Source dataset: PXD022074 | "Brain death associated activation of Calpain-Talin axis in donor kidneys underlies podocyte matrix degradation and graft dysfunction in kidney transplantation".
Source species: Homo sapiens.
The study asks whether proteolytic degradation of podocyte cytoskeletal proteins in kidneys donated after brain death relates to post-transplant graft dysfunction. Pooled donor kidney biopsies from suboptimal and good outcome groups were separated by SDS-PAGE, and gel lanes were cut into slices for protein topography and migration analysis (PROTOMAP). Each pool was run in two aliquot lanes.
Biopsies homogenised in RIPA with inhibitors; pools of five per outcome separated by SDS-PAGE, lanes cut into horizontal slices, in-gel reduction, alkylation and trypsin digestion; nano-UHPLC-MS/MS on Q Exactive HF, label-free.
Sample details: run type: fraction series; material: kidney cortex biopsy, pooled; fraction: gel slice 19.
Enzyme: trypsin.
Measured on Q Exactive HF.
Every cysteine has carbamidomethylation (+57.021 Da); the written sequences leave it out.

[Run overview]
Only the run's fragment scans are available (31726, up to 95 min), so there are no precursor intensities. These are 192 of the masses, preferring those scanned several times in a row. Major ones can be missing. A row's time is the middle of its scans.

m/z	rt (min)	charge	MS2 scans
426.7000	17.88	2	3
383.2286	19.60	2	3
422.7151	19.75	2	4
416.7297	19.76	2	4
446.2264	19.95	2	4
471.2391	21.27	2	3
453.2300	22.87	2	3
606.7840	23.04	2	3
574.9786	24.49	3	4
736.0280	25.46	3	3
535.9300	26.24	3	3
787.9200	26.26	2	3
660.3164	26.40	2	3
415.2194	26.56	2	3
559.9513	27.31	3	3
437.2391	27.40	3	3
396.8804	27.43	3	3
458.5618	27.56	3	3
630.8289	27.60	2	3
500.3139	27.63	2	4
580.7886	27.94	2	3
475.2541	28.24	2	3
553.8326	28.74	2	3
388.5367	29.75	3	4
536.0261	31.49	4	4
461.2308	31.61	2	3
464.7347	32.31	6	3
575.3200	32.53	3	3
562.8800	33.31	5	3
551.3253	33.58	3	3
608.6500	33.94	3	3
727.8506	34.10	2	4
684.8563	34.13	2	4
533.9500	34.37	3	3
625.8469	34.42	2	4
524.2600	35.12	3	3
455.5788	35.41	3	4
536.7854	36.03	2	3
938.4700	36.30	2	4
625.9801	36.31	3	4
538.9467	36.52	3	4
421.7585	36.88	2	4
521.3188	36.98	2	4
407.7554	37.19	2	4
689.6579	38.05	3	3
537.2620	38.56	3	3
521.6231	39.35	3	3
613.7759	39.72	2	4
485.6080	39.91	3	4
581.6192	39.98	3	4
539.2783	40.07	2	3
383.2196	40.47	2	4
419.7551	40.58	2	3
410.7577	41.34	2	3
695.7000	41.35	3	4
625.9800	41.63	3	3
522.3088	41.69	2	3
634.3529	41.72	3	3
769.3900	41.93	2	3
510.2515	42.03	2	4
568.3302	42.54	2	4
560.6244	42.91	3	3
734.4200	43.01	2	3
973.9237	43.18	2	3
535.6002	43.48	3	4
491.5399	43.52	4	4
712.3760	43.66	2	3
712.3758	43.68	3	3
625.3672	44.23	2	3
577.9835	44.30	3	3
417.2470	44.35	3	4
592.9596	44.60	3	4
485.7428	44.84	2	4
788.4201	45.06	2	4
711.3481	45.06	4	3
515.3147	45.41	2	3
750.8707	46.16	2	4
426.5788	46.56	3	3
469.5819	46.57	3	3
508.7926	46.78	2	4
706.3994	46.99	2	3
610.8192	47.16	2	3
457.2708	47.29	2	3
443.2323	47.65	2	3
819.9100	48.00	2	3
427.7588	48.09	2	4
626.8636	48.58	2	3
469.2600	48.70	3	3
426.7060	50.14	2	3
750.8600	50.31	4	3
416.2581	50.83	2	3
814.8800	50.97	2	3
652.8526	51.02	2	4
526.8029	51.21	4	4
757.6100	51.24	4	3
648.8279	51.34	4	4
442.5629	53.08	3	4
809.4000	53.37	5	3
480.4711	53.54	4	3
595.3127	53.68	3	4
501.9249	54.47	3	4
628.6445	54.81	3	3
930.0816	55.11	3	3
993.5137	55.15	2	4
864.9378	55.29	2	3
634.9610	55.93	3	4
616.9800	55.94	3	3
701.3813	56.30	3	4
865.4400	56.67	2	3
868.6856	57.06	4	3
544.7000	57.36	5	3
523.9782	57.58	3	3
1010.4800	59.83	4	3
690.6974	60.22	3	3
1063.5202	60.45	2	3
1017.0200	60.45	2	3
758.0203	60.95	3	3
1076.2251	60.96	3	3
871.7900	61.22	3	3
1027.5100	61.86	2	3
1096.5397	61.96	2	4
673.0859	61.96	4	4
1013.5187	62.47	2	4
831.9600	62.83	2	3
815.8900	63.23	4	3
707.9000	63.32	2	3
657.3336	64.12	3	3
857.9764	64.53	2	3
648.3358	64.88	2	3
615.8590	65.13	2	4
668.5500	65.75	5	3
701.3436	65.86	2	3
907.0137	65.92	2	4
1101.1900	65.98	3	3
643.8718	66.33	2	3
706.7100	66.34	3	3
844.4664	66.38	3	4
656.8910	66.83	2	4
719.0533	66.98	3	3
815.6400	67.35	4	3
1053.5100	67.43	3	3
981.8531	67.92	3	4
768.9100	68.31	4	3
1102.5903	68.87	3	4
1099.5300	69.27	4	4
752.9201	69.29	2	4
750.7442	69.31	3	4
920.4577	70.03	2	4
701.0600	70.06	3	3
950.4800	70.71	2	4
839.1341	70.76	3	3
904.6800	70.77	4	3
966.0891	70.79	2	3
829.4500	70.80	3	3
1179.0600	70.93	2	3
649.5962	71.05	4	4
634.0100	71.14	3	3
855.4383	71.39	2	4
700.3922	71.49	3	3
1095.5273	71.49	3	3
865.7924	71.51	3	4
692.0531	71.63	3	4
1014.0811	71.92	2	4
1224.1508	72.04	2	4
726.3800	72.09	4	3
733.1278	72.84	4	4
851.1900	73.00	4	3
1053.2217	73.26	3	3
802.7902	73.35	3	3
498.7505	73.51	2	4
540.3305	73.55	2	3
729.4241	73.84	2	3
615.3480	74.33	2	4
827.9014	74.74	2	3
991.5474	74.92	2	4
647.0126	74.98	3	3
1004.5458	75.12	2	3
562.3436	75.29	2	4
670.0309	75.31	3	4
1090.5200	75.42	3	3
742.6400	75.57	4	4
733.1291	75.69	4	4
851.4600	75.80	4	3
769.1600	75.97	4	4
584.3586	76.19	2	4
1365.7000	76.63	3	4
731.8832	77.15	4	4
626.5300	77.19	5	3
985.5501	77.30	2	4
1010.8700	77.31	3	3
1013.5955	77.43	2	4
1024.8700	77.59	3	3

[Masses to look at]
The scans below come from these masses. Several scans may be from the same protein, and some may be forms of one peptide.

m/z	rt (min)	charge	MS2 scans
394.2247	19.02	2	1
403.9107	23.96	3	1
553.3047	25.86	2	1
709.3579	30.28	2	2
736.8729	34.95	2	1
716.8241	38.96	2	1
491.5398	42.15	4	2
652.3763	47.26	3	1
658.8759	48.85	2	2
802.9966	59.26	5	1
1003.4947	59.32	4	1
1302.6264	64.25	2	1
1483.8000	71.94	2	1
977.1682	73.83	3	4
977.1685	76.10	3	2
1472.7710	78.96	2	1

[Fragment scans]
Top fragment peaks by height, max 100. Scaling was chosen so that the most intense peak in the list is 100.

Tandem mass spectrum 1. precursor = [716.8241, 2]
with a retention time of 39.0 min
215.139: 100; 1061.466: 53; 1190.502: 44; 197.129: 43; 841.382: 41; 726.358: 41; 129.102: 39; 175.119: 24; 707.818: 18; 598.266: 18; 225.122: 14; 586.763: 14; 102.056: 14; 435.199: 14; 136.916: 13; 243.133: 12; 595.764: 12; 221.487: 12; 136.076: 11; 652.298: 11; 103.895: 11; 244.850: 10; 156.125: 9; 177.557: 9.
Peak annotations: y1+ (175.119) | y3+ (435.199) | y4+ (598.266) | y5+ (726.358) | y6+ (841.382) | y8+ (1061.466) | y9+ (1190.502) | y9++ (595.764) | y10++ (652.298) | b2+ (243.133) | y9-H2O++ (586.763) | b2-H2O+ (225.122) | a1+ (102.056) | a2+ (215.139) | precursor-H2O++ (707.818) | Imm-Y (136.076)
Matches: {"ELEGYDKYMER": "firm, 99%"}

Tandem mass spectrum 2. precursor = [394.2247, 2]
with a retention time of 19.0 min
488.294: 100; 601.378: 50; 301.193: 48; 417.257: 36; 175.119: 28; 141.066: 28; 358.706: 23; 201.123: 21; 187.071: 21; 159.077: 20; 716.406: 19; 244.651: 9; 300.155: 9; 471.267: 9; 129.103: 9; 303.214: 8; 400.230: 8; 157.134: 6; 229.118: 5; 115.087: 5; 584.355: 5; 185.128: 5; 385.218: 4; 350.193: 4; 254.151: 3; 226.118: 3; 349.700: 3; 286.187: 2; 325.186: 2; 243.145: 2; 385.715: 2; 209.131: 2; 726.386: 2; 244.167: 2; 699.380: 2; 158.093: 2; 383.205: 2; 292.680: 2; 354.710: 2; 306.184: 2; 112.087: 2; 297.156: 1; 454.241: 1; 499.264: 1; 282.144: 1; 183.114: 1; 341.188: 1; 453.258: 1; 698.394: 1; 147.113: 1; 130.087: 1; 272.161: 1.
Peak annotations: y1+ (175.119) | y2+ (303.214) | y3+ (417.257) | y4+ (488.294) | y4++ (244.651) | y5+ (601.378) | y5++ (301.193) | y6+ (716.406) | y6++ (358.706) | b2+ (187.071) | b3+ (300.155) | y1-NH3+ (158.093) | y2-NH3+ (286.187) | y3-NH3+ (400.230) | y4-NH3+ (471.267) | y5-NH3+ (584.355) | y5-NH3++ (292.680) | y6-H2O+ (698.394) | y6-NH3+ (699.380) | y6-H2O++ (349.700) | y6-NH3++ (350.193) | b3-H2O+ (282.144) | a2+ (159.077) | a3+ (272.161) | precursor-H2O++ (385.218) | precursor-NH3++ (385.715) | internal-LA-CO (157.134) | internal-LA (185.128) | internal-DL-CO (201.123) | internal-DL (229.118) | internal-NK (243.145) | Imm-R-NH3 (112.087)
Matches: {"ADLANKR": "firm, 99%"}

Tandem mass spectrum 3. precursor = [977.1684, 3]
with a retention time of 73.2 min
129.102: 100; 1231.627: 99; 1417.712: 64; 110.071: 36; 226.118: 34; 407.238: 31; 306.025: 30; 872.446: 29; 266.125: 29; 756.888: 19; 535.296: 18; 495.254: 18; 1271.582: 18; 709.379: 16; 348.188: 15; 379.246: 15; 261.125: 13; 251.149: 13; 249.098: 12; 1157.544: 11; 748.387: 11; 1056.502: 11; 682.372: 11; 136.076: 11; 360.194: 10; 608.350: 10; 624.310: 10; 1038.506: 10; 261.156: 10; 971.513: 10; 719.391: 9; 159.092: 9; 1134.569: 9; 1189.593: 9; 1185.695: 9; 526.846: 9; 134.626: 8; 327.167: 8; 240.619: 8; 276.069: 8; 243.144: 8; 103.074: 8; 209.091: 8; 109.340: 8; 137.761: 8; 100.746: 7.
Peak annotations: y2+ (261.156) | y3+ (348.188) | y4+ (495.254) | y5+ (608.350) | y6+ (709.379) | y7+ (872.446) | y8+ (971.513) | y9+ (1134.569) | y10+ (1231.627) | y11+ (1417.712) | b4+ (407.238) | b5+ (535.296) | b6+ (682.372) | b10+ (1056.502) | b11+ (1157.544) | b12+ (1271.582) | b14++ (756.888) | y2-H2O+ (243.144) | y20-NH3++ (1189.593) | b10-H2O+ (1038.506) | b14-NH3++ (748.387) | a2+ (129.102) | a4+ (379.246) | internal-LH (251.149) | internal-HQ (266.125) | Imm-H (110.071) | Imm-Y (136.076) | Imm-W (159.092)
Matches: {"GVLHQFSGTETNKIWPYVYTLFSNK": "firm, 99%"}

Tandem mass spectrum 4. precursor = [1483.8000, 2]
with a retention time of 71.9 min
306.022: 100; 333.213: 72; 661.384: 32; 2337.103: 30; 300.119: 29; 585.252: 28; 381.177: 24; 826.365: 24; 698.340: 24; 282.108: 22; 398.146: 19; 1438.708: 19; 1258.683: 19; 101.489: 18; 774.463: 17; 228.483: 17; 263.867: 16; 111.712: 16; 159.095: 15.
Peak annotations: y3+ (333.213) | y6+ (661.384) | y7+ (774.463) | y11+ (1258.683) | internal-PDS-H2O (282.108) | internal-PDS (300.119) | internal-PDSVGE (585.252)
Matches: {"SIPDSVGELQVIELNLNQNQISQISVK as its M+1 isotope": "tentative, 55%"}

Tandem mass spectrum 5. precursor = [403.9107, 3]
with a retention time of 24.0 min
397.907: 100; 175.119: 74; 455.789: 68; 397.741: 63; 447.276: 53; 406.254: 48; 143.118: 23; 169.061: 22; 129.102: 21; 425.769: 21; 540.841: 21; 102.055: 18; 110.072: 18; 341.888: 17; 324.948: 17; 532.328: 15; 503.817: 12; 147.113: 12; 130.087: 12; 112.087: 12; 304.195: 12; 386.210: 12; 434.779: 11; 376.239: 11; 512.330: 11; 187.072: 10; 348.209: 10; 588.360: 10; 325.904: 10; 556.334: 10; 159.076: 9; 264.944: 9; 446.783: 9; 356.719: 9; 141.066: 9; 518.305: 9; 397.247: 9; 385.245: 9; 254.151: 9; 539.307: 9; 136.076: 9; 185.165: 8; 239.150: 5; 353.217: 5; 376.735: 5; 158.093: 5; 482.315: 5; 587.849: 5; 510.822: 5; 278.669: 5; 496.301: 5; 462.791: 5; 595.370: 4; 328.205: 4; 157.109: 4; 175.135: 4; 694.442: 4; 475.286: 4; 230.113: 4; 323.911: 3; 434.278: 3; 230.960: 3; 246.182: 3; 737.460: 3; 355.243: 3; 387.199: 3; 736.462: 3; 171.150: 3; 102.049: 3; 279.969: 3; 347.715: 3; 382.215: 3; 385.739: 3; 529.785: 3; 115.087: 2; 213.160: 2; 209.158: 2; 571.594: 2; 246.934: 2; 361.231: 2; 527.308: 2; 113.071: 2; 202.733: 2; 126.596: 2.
Peak annotations: y1+ (175.119) | y4+ (556.334) | y4++ (278.669) | y5++ (356.719) | y6++ (406.254) | y7++ (455.789) | y7+++ (304.195) | y8++ (512.330) | y8+++ (341.888) | y9++ (540.841) | b2+ (187.072) | b9++ (518.305) | y1-H2O+ (157.109) | y1-NH3+ (158.093) | y4-NH3+ (539.307) | y5-NH3++ (348.209) | y6-NH3++ (397.741) | y7-NH3++ (447.276) | y8-NH3++ (503.817) | y9-NH3++ (532.328) | b2-H2O+ (169.061) | a1+ (102.055) | a2+ (159.076) | precursor-H2O+++ (397.907) | internal-LV-CO (185.165) | internal-LV (213.160) | internal-VVR (355.243) | Imm-R-NH3 (112.087)
Matches: {"EGLVVRPQRR": "firm, 99%"}

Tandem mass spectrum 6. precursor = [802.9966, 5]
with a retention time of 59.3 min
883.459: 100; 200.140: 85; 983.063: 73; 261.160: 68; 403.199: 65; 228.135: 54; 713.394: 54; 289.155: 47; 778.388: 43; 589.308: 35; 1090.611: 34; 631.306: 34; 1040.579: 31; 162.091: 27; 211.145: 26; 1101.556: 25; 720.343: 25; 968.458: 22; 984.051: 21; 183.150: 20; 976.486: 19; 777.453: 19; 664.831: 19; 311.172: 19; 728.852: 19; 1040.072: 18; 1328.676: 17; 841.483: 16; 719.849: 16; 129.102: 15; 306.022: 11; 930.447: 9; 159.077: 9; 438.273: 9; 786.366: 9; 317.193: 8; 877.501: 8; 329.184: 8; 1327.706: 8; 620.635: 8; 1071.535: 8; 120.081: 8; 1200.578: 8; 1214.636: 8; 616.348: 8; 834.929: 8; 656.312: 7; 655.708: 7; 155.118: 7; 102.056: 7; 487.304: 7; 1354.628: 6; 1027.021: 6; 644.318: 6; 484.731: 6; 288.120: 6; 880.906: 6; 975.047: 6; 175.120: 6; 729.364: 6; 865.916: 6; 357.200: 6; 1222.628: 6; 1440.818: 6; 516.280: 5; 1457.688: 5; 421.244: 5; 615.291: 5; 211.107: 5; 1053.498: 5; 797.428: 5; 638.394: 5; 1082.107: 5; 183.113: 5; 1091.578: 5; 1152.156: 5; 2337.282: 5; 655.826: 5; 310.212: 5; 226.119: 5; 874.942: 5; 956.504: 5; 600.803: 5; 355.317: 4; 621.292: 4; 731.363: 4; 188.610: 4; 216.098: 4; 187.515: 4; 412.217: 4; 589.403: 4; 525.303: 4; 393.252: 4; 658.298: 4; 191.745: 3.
Peak annotations: y1+ (175.120) | y3+ (317.193) | y5+ (487.304) | y6+ (616.348) | y7+ (713.394) | y7++ (357.200) | y8+ (841.483) | y8++ (421.244) | y9+ (956.504) | y10+ (1071.535) | y11+ (1200.578) | y11++ (600.803) | y12++ (664.831) | y13++ (728.852) | y15++ (834.929) | y16++ (883.459) | y16+++ (589.308) | y18++ (976.486) | y19++ (1027.021) | b2+ (289.155) | b3+ (403.199) | b4+ (516.280) | b5+ (631.306) | b6+ (778.388) | b16++ (930.447) | b16+++ (620.635) | y12-H2O++ (655.826) | y12-NH3++ (656.312) | y13-H2O++ (719.849) | y13-NH3++ (720.343) | y16-NH3++ (874.942) | a2+ (261.160) | internal-TG (159.077) | internal-PL-CO (183.150) | internal-NL-CO (200.140) | internal-PL (211.145) | internal-NL (228.135) | internal-TGE (288.120) | internal-PLV (310.212) | internal-PLVQ (438.273) | Imm-E (102.056) | Imm-F (120.081)
Matches: {"(+26.02)-VYNLDFNPPHVHGIDDVTGEPLVQQEDDKPEAVAAR": "good, 90%"}

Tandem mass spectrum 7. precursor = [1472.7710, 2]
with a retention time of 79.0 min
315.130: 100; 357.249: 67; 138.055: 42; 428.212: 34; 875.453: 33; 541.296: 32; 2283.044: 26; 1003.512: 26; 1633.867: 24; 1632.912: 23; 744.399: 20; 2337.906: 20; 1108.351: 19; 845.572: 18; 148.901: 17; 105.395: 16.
Peak annotations: y3+ (357.249) | y6+ (744.399) | y7+ (875.453) | y8+ (1003.512) | b3+ (315.130) | b4+ (428.212) | b5+ (541.296)
Matches: {"GEQILLSDNAASLAVQAFLQMCNLPIK": "good, 90%"}

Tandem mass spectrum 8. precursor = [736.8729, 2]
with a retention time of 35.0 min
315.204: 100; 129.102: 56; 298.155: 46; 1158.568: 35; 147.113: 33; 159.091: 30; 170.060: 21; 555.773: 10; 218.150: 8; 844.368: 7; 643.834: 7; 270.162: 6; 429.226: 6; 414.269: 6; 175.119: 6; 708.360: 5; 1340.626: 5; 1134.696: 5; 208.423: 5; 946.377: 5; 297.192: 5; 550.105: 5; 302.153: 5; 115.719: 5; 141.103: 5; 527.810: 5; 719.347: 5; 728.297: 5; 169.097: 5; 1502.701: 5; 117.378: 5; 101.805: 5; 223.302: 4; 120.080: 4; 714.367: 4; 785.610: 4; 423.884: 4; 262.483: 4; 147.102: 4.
Peak annotations: y1+ (147.113) | y2+ (218.150) | y3+ (315.204) | y4+ (414.269) | y11+ (1158.568) | y12++ (643.834) | b3+ (429.226) | b8+ (946.377) | y1-H2O+ (129.102) | y3-H2O+ (297.192) | b2-NH3+ (298.155) | internal-PA-CO (141.103) | internal-PA (169.097) | Imm-W (159.091)
Matches: {"WKNSDEADLVPAK": "firm, 99%"}

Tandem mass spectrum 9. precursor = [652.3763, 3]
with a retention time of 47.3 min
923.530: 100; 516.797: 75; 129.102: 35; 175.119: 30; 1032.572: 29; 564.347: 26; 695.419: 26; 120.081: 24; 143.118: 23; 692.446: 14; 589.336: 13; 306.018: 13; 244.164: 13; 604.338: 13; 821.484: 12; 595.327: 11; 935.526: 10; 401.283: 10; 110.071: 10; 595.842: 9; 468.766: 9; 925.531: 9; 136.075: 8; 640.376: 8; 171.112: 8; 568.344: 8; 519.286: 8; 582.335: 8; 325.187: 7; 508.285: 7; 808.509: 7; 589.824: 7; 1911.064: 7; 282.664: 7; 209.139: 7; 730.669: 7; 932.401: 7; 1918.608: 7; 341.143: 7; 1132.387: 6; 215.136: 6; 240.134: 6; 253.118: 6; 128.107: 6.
Peak annotations: y1+ (175.119) | y3+ (401.283) | y4+ (564.347) | y5+ (692.446) | y6+ (821.484) | y7+ (935.526) | y8+ (1032.572) | y8++ (516.797) | b5+ (582.335) | b6+ (695.419) | b7+ (808.509) | b8+ (923.530) | y8-NH3++ (508.285) | b5-H2O++ (282.664) | internal-PQV (325.187) | internal-PNE (341.143) | Imm-Y (136.075)
Matches: {"RPQVTLLDPNEKYLLR": "firm, 99%"}

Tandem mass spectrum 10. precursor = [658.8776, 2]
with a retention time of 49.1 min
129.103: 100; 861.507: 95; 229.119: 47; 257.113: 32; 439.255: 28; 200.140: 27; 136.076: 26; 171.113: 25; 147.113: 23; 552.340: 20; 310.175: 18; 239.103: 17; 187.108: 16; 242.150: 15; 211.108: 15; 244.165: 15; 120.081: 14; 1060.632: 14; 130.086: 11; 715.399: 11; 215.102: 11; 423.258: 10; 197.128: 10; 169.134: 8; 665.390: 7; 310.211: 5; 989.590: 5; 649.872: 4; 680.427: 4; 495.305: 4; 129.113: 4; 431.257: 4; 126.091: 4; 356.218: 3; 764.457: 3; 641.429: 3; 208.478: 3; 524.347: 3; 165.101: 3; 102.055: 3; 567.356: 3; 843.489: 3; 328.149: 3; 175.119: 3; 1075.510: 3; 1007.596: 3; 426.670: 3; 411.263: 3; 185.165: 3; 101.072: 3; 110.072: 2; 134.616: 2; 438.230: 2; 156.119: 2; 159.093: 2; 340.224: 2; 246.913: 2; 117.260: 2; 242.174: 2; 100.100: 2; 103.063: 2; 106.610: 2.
Peak annotations: y1+ (147.113) | y2+ (310.175) | y3+ (423.258) | y5+ (665.390) | y6+ (764.457) | y7+ (861.507) | y7++ (431.257) | y8+ (989.590) | y8++ (495.305) | y9+ (1060.632) | b2+ (257.113) | b3+ (328.149) | b9+ (1007.596) | y1-H2O+ (129.103) | y1-NH3+ (130.086) | y7-H2O+ (843.489) | b2-H2O+ (239.103) | b4-H2O+ (438.230) | a2+ (229.119) | precursor-H2O++ (649.872) | internal-PV-CO (169.134) | internal-VA (171.113) | internal-PV (197.128) | internal-AK (200.140) | internal-PVI (310.211) | internal-IEL (356.218) | internal-PVIE (439.255) | internal-PVIEL (552.340) | internal-PVIELY (715.399) | Imm-E (102.055) | Imm-Y (136.076)
Matches: {"(+42.01)-DVAKPVIELYK": "fair, 80%"}

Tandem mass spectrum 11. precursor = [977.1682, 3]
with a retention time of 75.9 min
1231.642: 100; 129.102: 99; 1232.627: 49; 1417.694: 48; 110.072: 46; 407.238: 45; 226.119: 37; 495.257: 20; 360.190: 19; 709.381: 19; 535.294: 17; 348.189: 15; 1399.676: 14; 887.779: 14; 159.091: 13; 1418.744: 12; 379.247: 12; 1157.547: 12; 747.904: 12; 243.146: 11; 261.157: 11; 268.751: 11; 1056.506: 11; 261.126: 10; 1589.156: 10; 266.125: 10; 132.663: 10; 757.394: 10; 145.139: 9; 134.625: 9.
Same precursor as scan 3, but 3 min later. Recurring here: that scan's b10+, b11+, y2+, y3+, y4+, y6+, y10+ and y11+.
Peak annotations: y2+ (261.157) | y3+ (348.189) | y4+ (495.257) | y6+ (709.381) | y10+ (1231.642) | y11+ (1417.694) | b4+ (407.238) | b5+ (535.294) | b10+ (1056.506) | b11+ (1157.547) | b13+ (1399.676) | y2-H2O+ (243.146) | y12-NH3++ (757.394) | a2+ (129.102) | internal-HQ (266.125) | internal-PYV (360.190) | Imm-H (110.072) | Imm-W (159.091)
Matches: {"GVLHQFSGTETNKIWPYVYTLFSNK": "good, 90%"}

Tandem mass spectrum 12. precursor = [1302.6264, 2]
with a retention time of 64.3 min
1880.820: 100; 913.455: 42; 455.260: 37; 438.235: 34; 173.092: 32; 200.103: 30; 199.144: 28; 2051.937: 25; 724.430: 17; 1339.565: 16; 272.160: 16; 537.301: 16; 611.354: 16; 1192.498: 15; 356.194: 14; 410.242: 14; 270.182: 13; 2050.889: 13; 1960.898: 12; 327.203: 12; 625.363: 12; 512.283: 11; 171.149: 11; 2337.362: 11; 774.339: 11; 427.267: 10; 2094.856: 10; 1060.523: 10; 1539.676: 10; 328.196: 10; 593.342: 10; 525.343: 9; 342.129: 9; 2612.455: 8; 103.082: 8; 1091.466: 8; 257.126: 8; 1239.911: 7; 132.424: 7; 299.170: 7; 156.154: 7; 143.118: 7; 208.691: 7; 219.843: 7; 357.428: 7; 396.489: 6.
Peak annotations: y2+ (173.092) | y3+ (272.160) | y10+ (1091.466) | y11+ (1192.498) | y12+ (1339.565) | y14+ (1539.676) | y17+ (1880.820) | y19+ (2050.889) | b2+ (199.144) | b3+ (270.182) | b5+ (455.260) | b7+ (611.354) | b8+ (724.430) | b5-NH3+ (438.235) | b6-NH3+ (537.301) | b7-H2O+ (593.342) | a2+ (171.149) | a5+ (427.267) | internal-AQ (200.103) | internal-AQG (257.126) | internal-VAQ (299.170) | internal-GVGI (327.203) | internal-PED (342.129) | internal-VAQG (356.194)
Matches: {"VVAQGVGIPEDSIFTMADRGECVPG": "firm, 98%"}

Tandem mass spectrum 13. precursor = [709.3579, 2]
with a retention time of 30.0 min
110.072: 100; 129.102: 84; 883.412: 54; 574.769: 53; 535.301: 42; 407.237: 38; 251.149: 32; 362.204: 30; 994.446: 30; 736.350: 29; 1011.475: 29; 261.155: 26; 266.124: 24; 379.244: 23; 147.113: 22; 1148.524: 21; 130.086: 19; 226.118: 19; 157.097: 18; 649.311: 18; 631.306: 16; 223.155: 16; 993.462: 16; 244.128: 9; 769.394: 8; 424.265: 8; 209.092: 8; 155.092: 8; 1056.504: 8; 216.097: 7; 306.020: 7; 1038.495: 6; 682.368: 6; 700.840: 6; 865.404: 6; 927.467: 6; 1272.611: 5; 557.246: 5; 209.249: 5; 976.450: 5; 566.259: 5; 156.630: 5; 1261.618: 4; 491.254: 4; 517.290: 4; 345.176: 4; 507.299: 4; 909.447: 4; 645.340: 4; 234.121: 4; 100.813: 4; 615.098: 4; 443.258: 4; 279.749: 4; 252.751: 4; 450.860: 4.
Relative to scan 11, this peptide measures about 1511.78 Da lighter. Shared peaks include that scan's b4+, b5+, b10+ and y2+.
Peak annotations: y1+ (147.113) | y2+ (261.155) | y3+ (362.204) | y4+ (491.254) | y6+ (649.311) | y7+ (736.350) | y8+ (883.412) | y9+ (1011.475) | y10+ (1148.524) | y10++ (574.769) | y11+ (1261.618) | y11++ (631.306) | b2+ (157.097) | b4+ (407.237) | b5+ (535.301) | b6+ (682.368) | b7+ (769.394) | b9+ (927.467) | b10+ (1056.504) | y1-NH3+ (130.086) | y2-NH3+ (244.128) | y3-NH3+ (345.176) | y8-H2O+ (865.404) | y9-H2O+ (993.462) | y9-NH3+ (994.446) | y10-NH3++ (566.259) | b5-H2O+ (517.290) | b9-H2O+ (909.447) | b10-H2O+ (1038.495) | a2+ (129.102) | a4+ (379.244) | precursor-NH3++ (700.840) | internal-TN (216.097) | internal-LH-CO (223.155) | internal-LH (251.149) | internal-HQ (266.124) | Imm-H (110.072)
Matches: {"GVLHQFSGTETNK": "firm, 99%"}

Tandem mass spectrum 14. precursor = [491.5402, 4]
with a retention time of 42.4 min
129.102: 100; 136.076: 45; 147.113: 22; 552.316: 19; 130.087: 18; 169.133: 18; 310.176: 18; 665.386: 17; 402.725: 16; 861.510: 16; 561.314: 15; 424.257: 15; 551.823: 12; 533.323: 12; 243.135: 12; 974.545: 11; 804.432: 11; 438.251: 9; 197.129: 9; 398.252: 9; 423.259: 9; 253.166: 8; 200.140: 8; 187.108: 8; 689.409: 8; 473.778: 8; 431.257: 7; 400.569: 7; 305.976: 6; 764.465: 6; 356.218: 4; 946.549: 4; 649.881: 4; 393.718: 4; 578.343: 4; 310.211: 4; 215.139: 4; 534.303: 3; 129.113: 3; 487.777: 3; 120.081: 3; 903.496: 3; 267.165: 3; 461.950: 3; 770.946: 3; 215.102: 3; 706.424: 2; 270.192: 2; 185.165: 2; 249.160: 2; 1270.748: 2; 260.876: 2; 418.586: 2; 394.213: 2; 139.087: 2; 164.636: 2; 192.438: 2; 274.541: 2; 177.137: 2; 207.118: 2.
Peak annotations: y1+ (147.113) | y2+ (310.176) | y3+ (423.259) | y5+ (665.386) | y7+ (861.510) | y7++ (431.257) | b2+ (270.192) | b3+ (398.252) | b4+ (561.314) | b5+ (689.409) | b6+ (804.432) | b6++ (402.725) | b7+ (903.496) | b8+ (974.545) | b8++ (487.777) | b9++ (551.823) | b10+++ (400.569) | b11++ (649.881) | b12++ (706.424) | b13++ (770.946) | y1-H2O+ (129.102) | y1-NH3+ (130.087) | b2-NH3+ (253.166) | b6-H2O++ (393.718) | b6-NH3++ (394.213) | a4+ (533.323) | a8+ (946.549) | internal-PV-CO (169.133) | internal-DV-CO (187.108) | internal-PV (197.129) | internal-AK (200.140) | internal-DV (215.102) | internal-IE-CO (215.139) | internal-IE (243.135) | internal-PVI (310.211) | internal-IEL (356.218) | Imm-R (129.113) | Imm-Y (136.076)
Matches: {"LRQYKDVAKPVIELYK": "firm, 99%"}

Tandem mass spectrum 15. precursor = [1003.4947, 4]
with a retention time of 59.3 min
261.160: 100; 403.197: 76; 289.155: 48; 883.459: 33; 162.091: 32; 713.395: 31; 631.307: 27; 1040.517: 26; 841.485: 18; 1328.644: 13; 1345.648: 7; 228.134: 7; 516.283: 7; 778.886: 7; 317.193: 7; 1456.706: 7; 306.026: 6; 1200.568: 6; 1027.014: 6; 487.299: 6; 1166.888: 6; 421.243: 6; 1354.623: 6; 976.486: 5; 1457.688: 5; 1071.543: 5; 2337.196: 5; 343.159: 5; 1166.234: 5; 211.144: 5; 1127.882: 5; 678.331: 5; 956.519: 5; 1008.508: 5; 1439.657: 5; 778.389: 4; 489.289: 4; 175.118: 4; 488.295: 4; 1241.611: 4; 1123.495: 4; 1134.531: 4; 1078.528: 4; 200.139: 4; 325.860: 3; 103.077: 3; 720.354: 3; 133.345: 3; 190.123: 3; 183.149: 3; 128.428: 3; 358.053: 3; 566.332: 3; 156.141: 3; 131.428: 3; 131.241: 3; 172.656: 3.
The same neutral mass as scan 6, in a different charge state and at about the same time. Recurring here: that scan's y7+, y8+, y8++, y9+, y10+, y16++, y18++ and y19++.
Peak annotations: y1+ (175.118) | y3+ (317.193) | y5+ (487.299) | y7+ (713.395) | y8+ (841.485) | y8++ (421.243) | y9+ (956.519) | y10+ (1071.543) | y12+ (1328.644) | y13+ (1456.706) | y16++ (883.459) | y18++ (976.486) | y19++ (1027.014) | y29+++ (1040.517) | y30+++ (1078.528) | y34+++ (1241.611) | b2+ (289.155) | b3+ (403.197) | b4+ (516.283) | b5+ (631.307) | a2+ (261.160) | internal-PL-CO (183.149) | internal-NL-CO (200.139) | internal-PL (211.144) | internal-NL (228.134) | internal-NLD (343.159) | internal-PLVQQ (566.332)
Matches: {"(+26.02)-VYNLDFNPPHVHGIDDVTGEPLVQQEDDKPEAVAAR": "good, 90%"}

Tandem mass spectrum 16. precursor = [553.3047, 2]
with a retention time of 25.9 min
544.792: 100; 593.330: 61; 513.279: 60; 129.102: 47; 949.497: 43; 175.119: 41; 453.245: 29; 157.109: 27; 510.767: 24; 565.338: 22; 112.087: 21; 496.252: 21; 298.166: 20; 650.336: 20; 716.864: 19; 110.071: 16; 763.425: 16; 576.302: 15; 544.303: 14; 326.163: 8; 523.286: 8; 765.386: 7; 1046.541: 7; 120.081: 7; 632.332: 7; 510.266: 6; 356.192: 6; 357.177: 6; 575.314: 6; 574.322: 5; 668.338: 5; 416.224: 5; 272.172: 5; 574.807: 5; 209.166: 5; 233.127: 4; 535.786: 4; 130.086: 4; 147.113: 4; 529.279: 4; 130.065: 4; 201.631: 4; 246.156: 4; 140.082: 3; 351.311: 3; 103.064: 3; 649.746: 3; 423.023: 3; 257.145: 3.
Peak annotations: y1+ (175.119) | y4+ (416.224) | y5+ (513.279) | y5++ (257.145) | y6+ (650.336) | y7+ (763.425) | y8+ (949.497) | b4+ (593.330) | y1-H2O+ (157.109) | y5-NH3+ (496.252) | y6-H2O+ (632.332) | b2-NH3+ (326.163) | b4-H2O+ (575.314) | b4-NH3+ (576.302) | a4+ (565.338) | precursor-H2O++ (544.303) | precursor-NH3++ (544.792) | Imm-H (110.071) | Imm-R-NH3 (112.087)
Matches: {"RWIHPPSGR": "firm, 99%"}

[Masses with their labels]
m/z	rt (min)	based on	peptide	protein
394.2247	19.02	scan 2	ADLANKR	RAB5B (or a close relative)
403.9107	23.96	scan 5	EGLVVRPQRR	MRPS26
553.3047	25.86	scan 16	RWIHPPSGR	AK4
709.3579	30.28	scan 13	GVLHQFSGTETNK	AK4
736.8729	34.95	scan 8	WKNSDEADLVPAK	CBX1
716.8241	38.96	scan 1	ELEGYDKYMER	LRRC57
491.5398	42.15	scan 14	LRQYKDVAKPVIELYK	AK4
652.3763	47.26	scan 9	RPQVTLLDPNEKYLLR	CYB5R1
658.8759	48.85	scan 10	(+42.01)-DVAKPVIELYK (uncertain)	AK4, if the peptide is right
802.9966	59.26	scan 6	(+26.02)-VYNLDFNPPHVHGIDDVTGEPLVQQEDDKPEAVAAR	AK4
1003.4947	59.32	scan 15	(+26.02)-VYNLDFNPPHVHGIDDVTGEPLVQQEDDKPEAVAAR	AK4
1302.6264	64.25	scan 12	VVAQGVGIPEDSIFTMADRGECVPG	AMBP
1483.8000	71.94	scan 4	SIPDSVGELQVIELNLNQNQISQISVK as its M+1 isotope (uncertain)	LRRC57, if the peptide is right
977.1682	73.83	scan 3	GVLHQFSGTETNKIWPYVYTLFSNK	AK4
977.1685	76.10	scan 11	GVLHQFSGTETNKIWPYVYTLFSNK	AK4
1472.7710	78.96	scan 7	GEQILLSDNAASLAVQAFLQMCNLPIK	MTX2

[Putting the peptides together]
- Scans 3, 6, 11, 13, 14, 15 and 16: 5 peptides of Adenylate kinase 4, mitochondrial (AK4, P27144). These scans cover residues 126-186 and 189-213 of its 223 residues. Scan 10 may belong here too.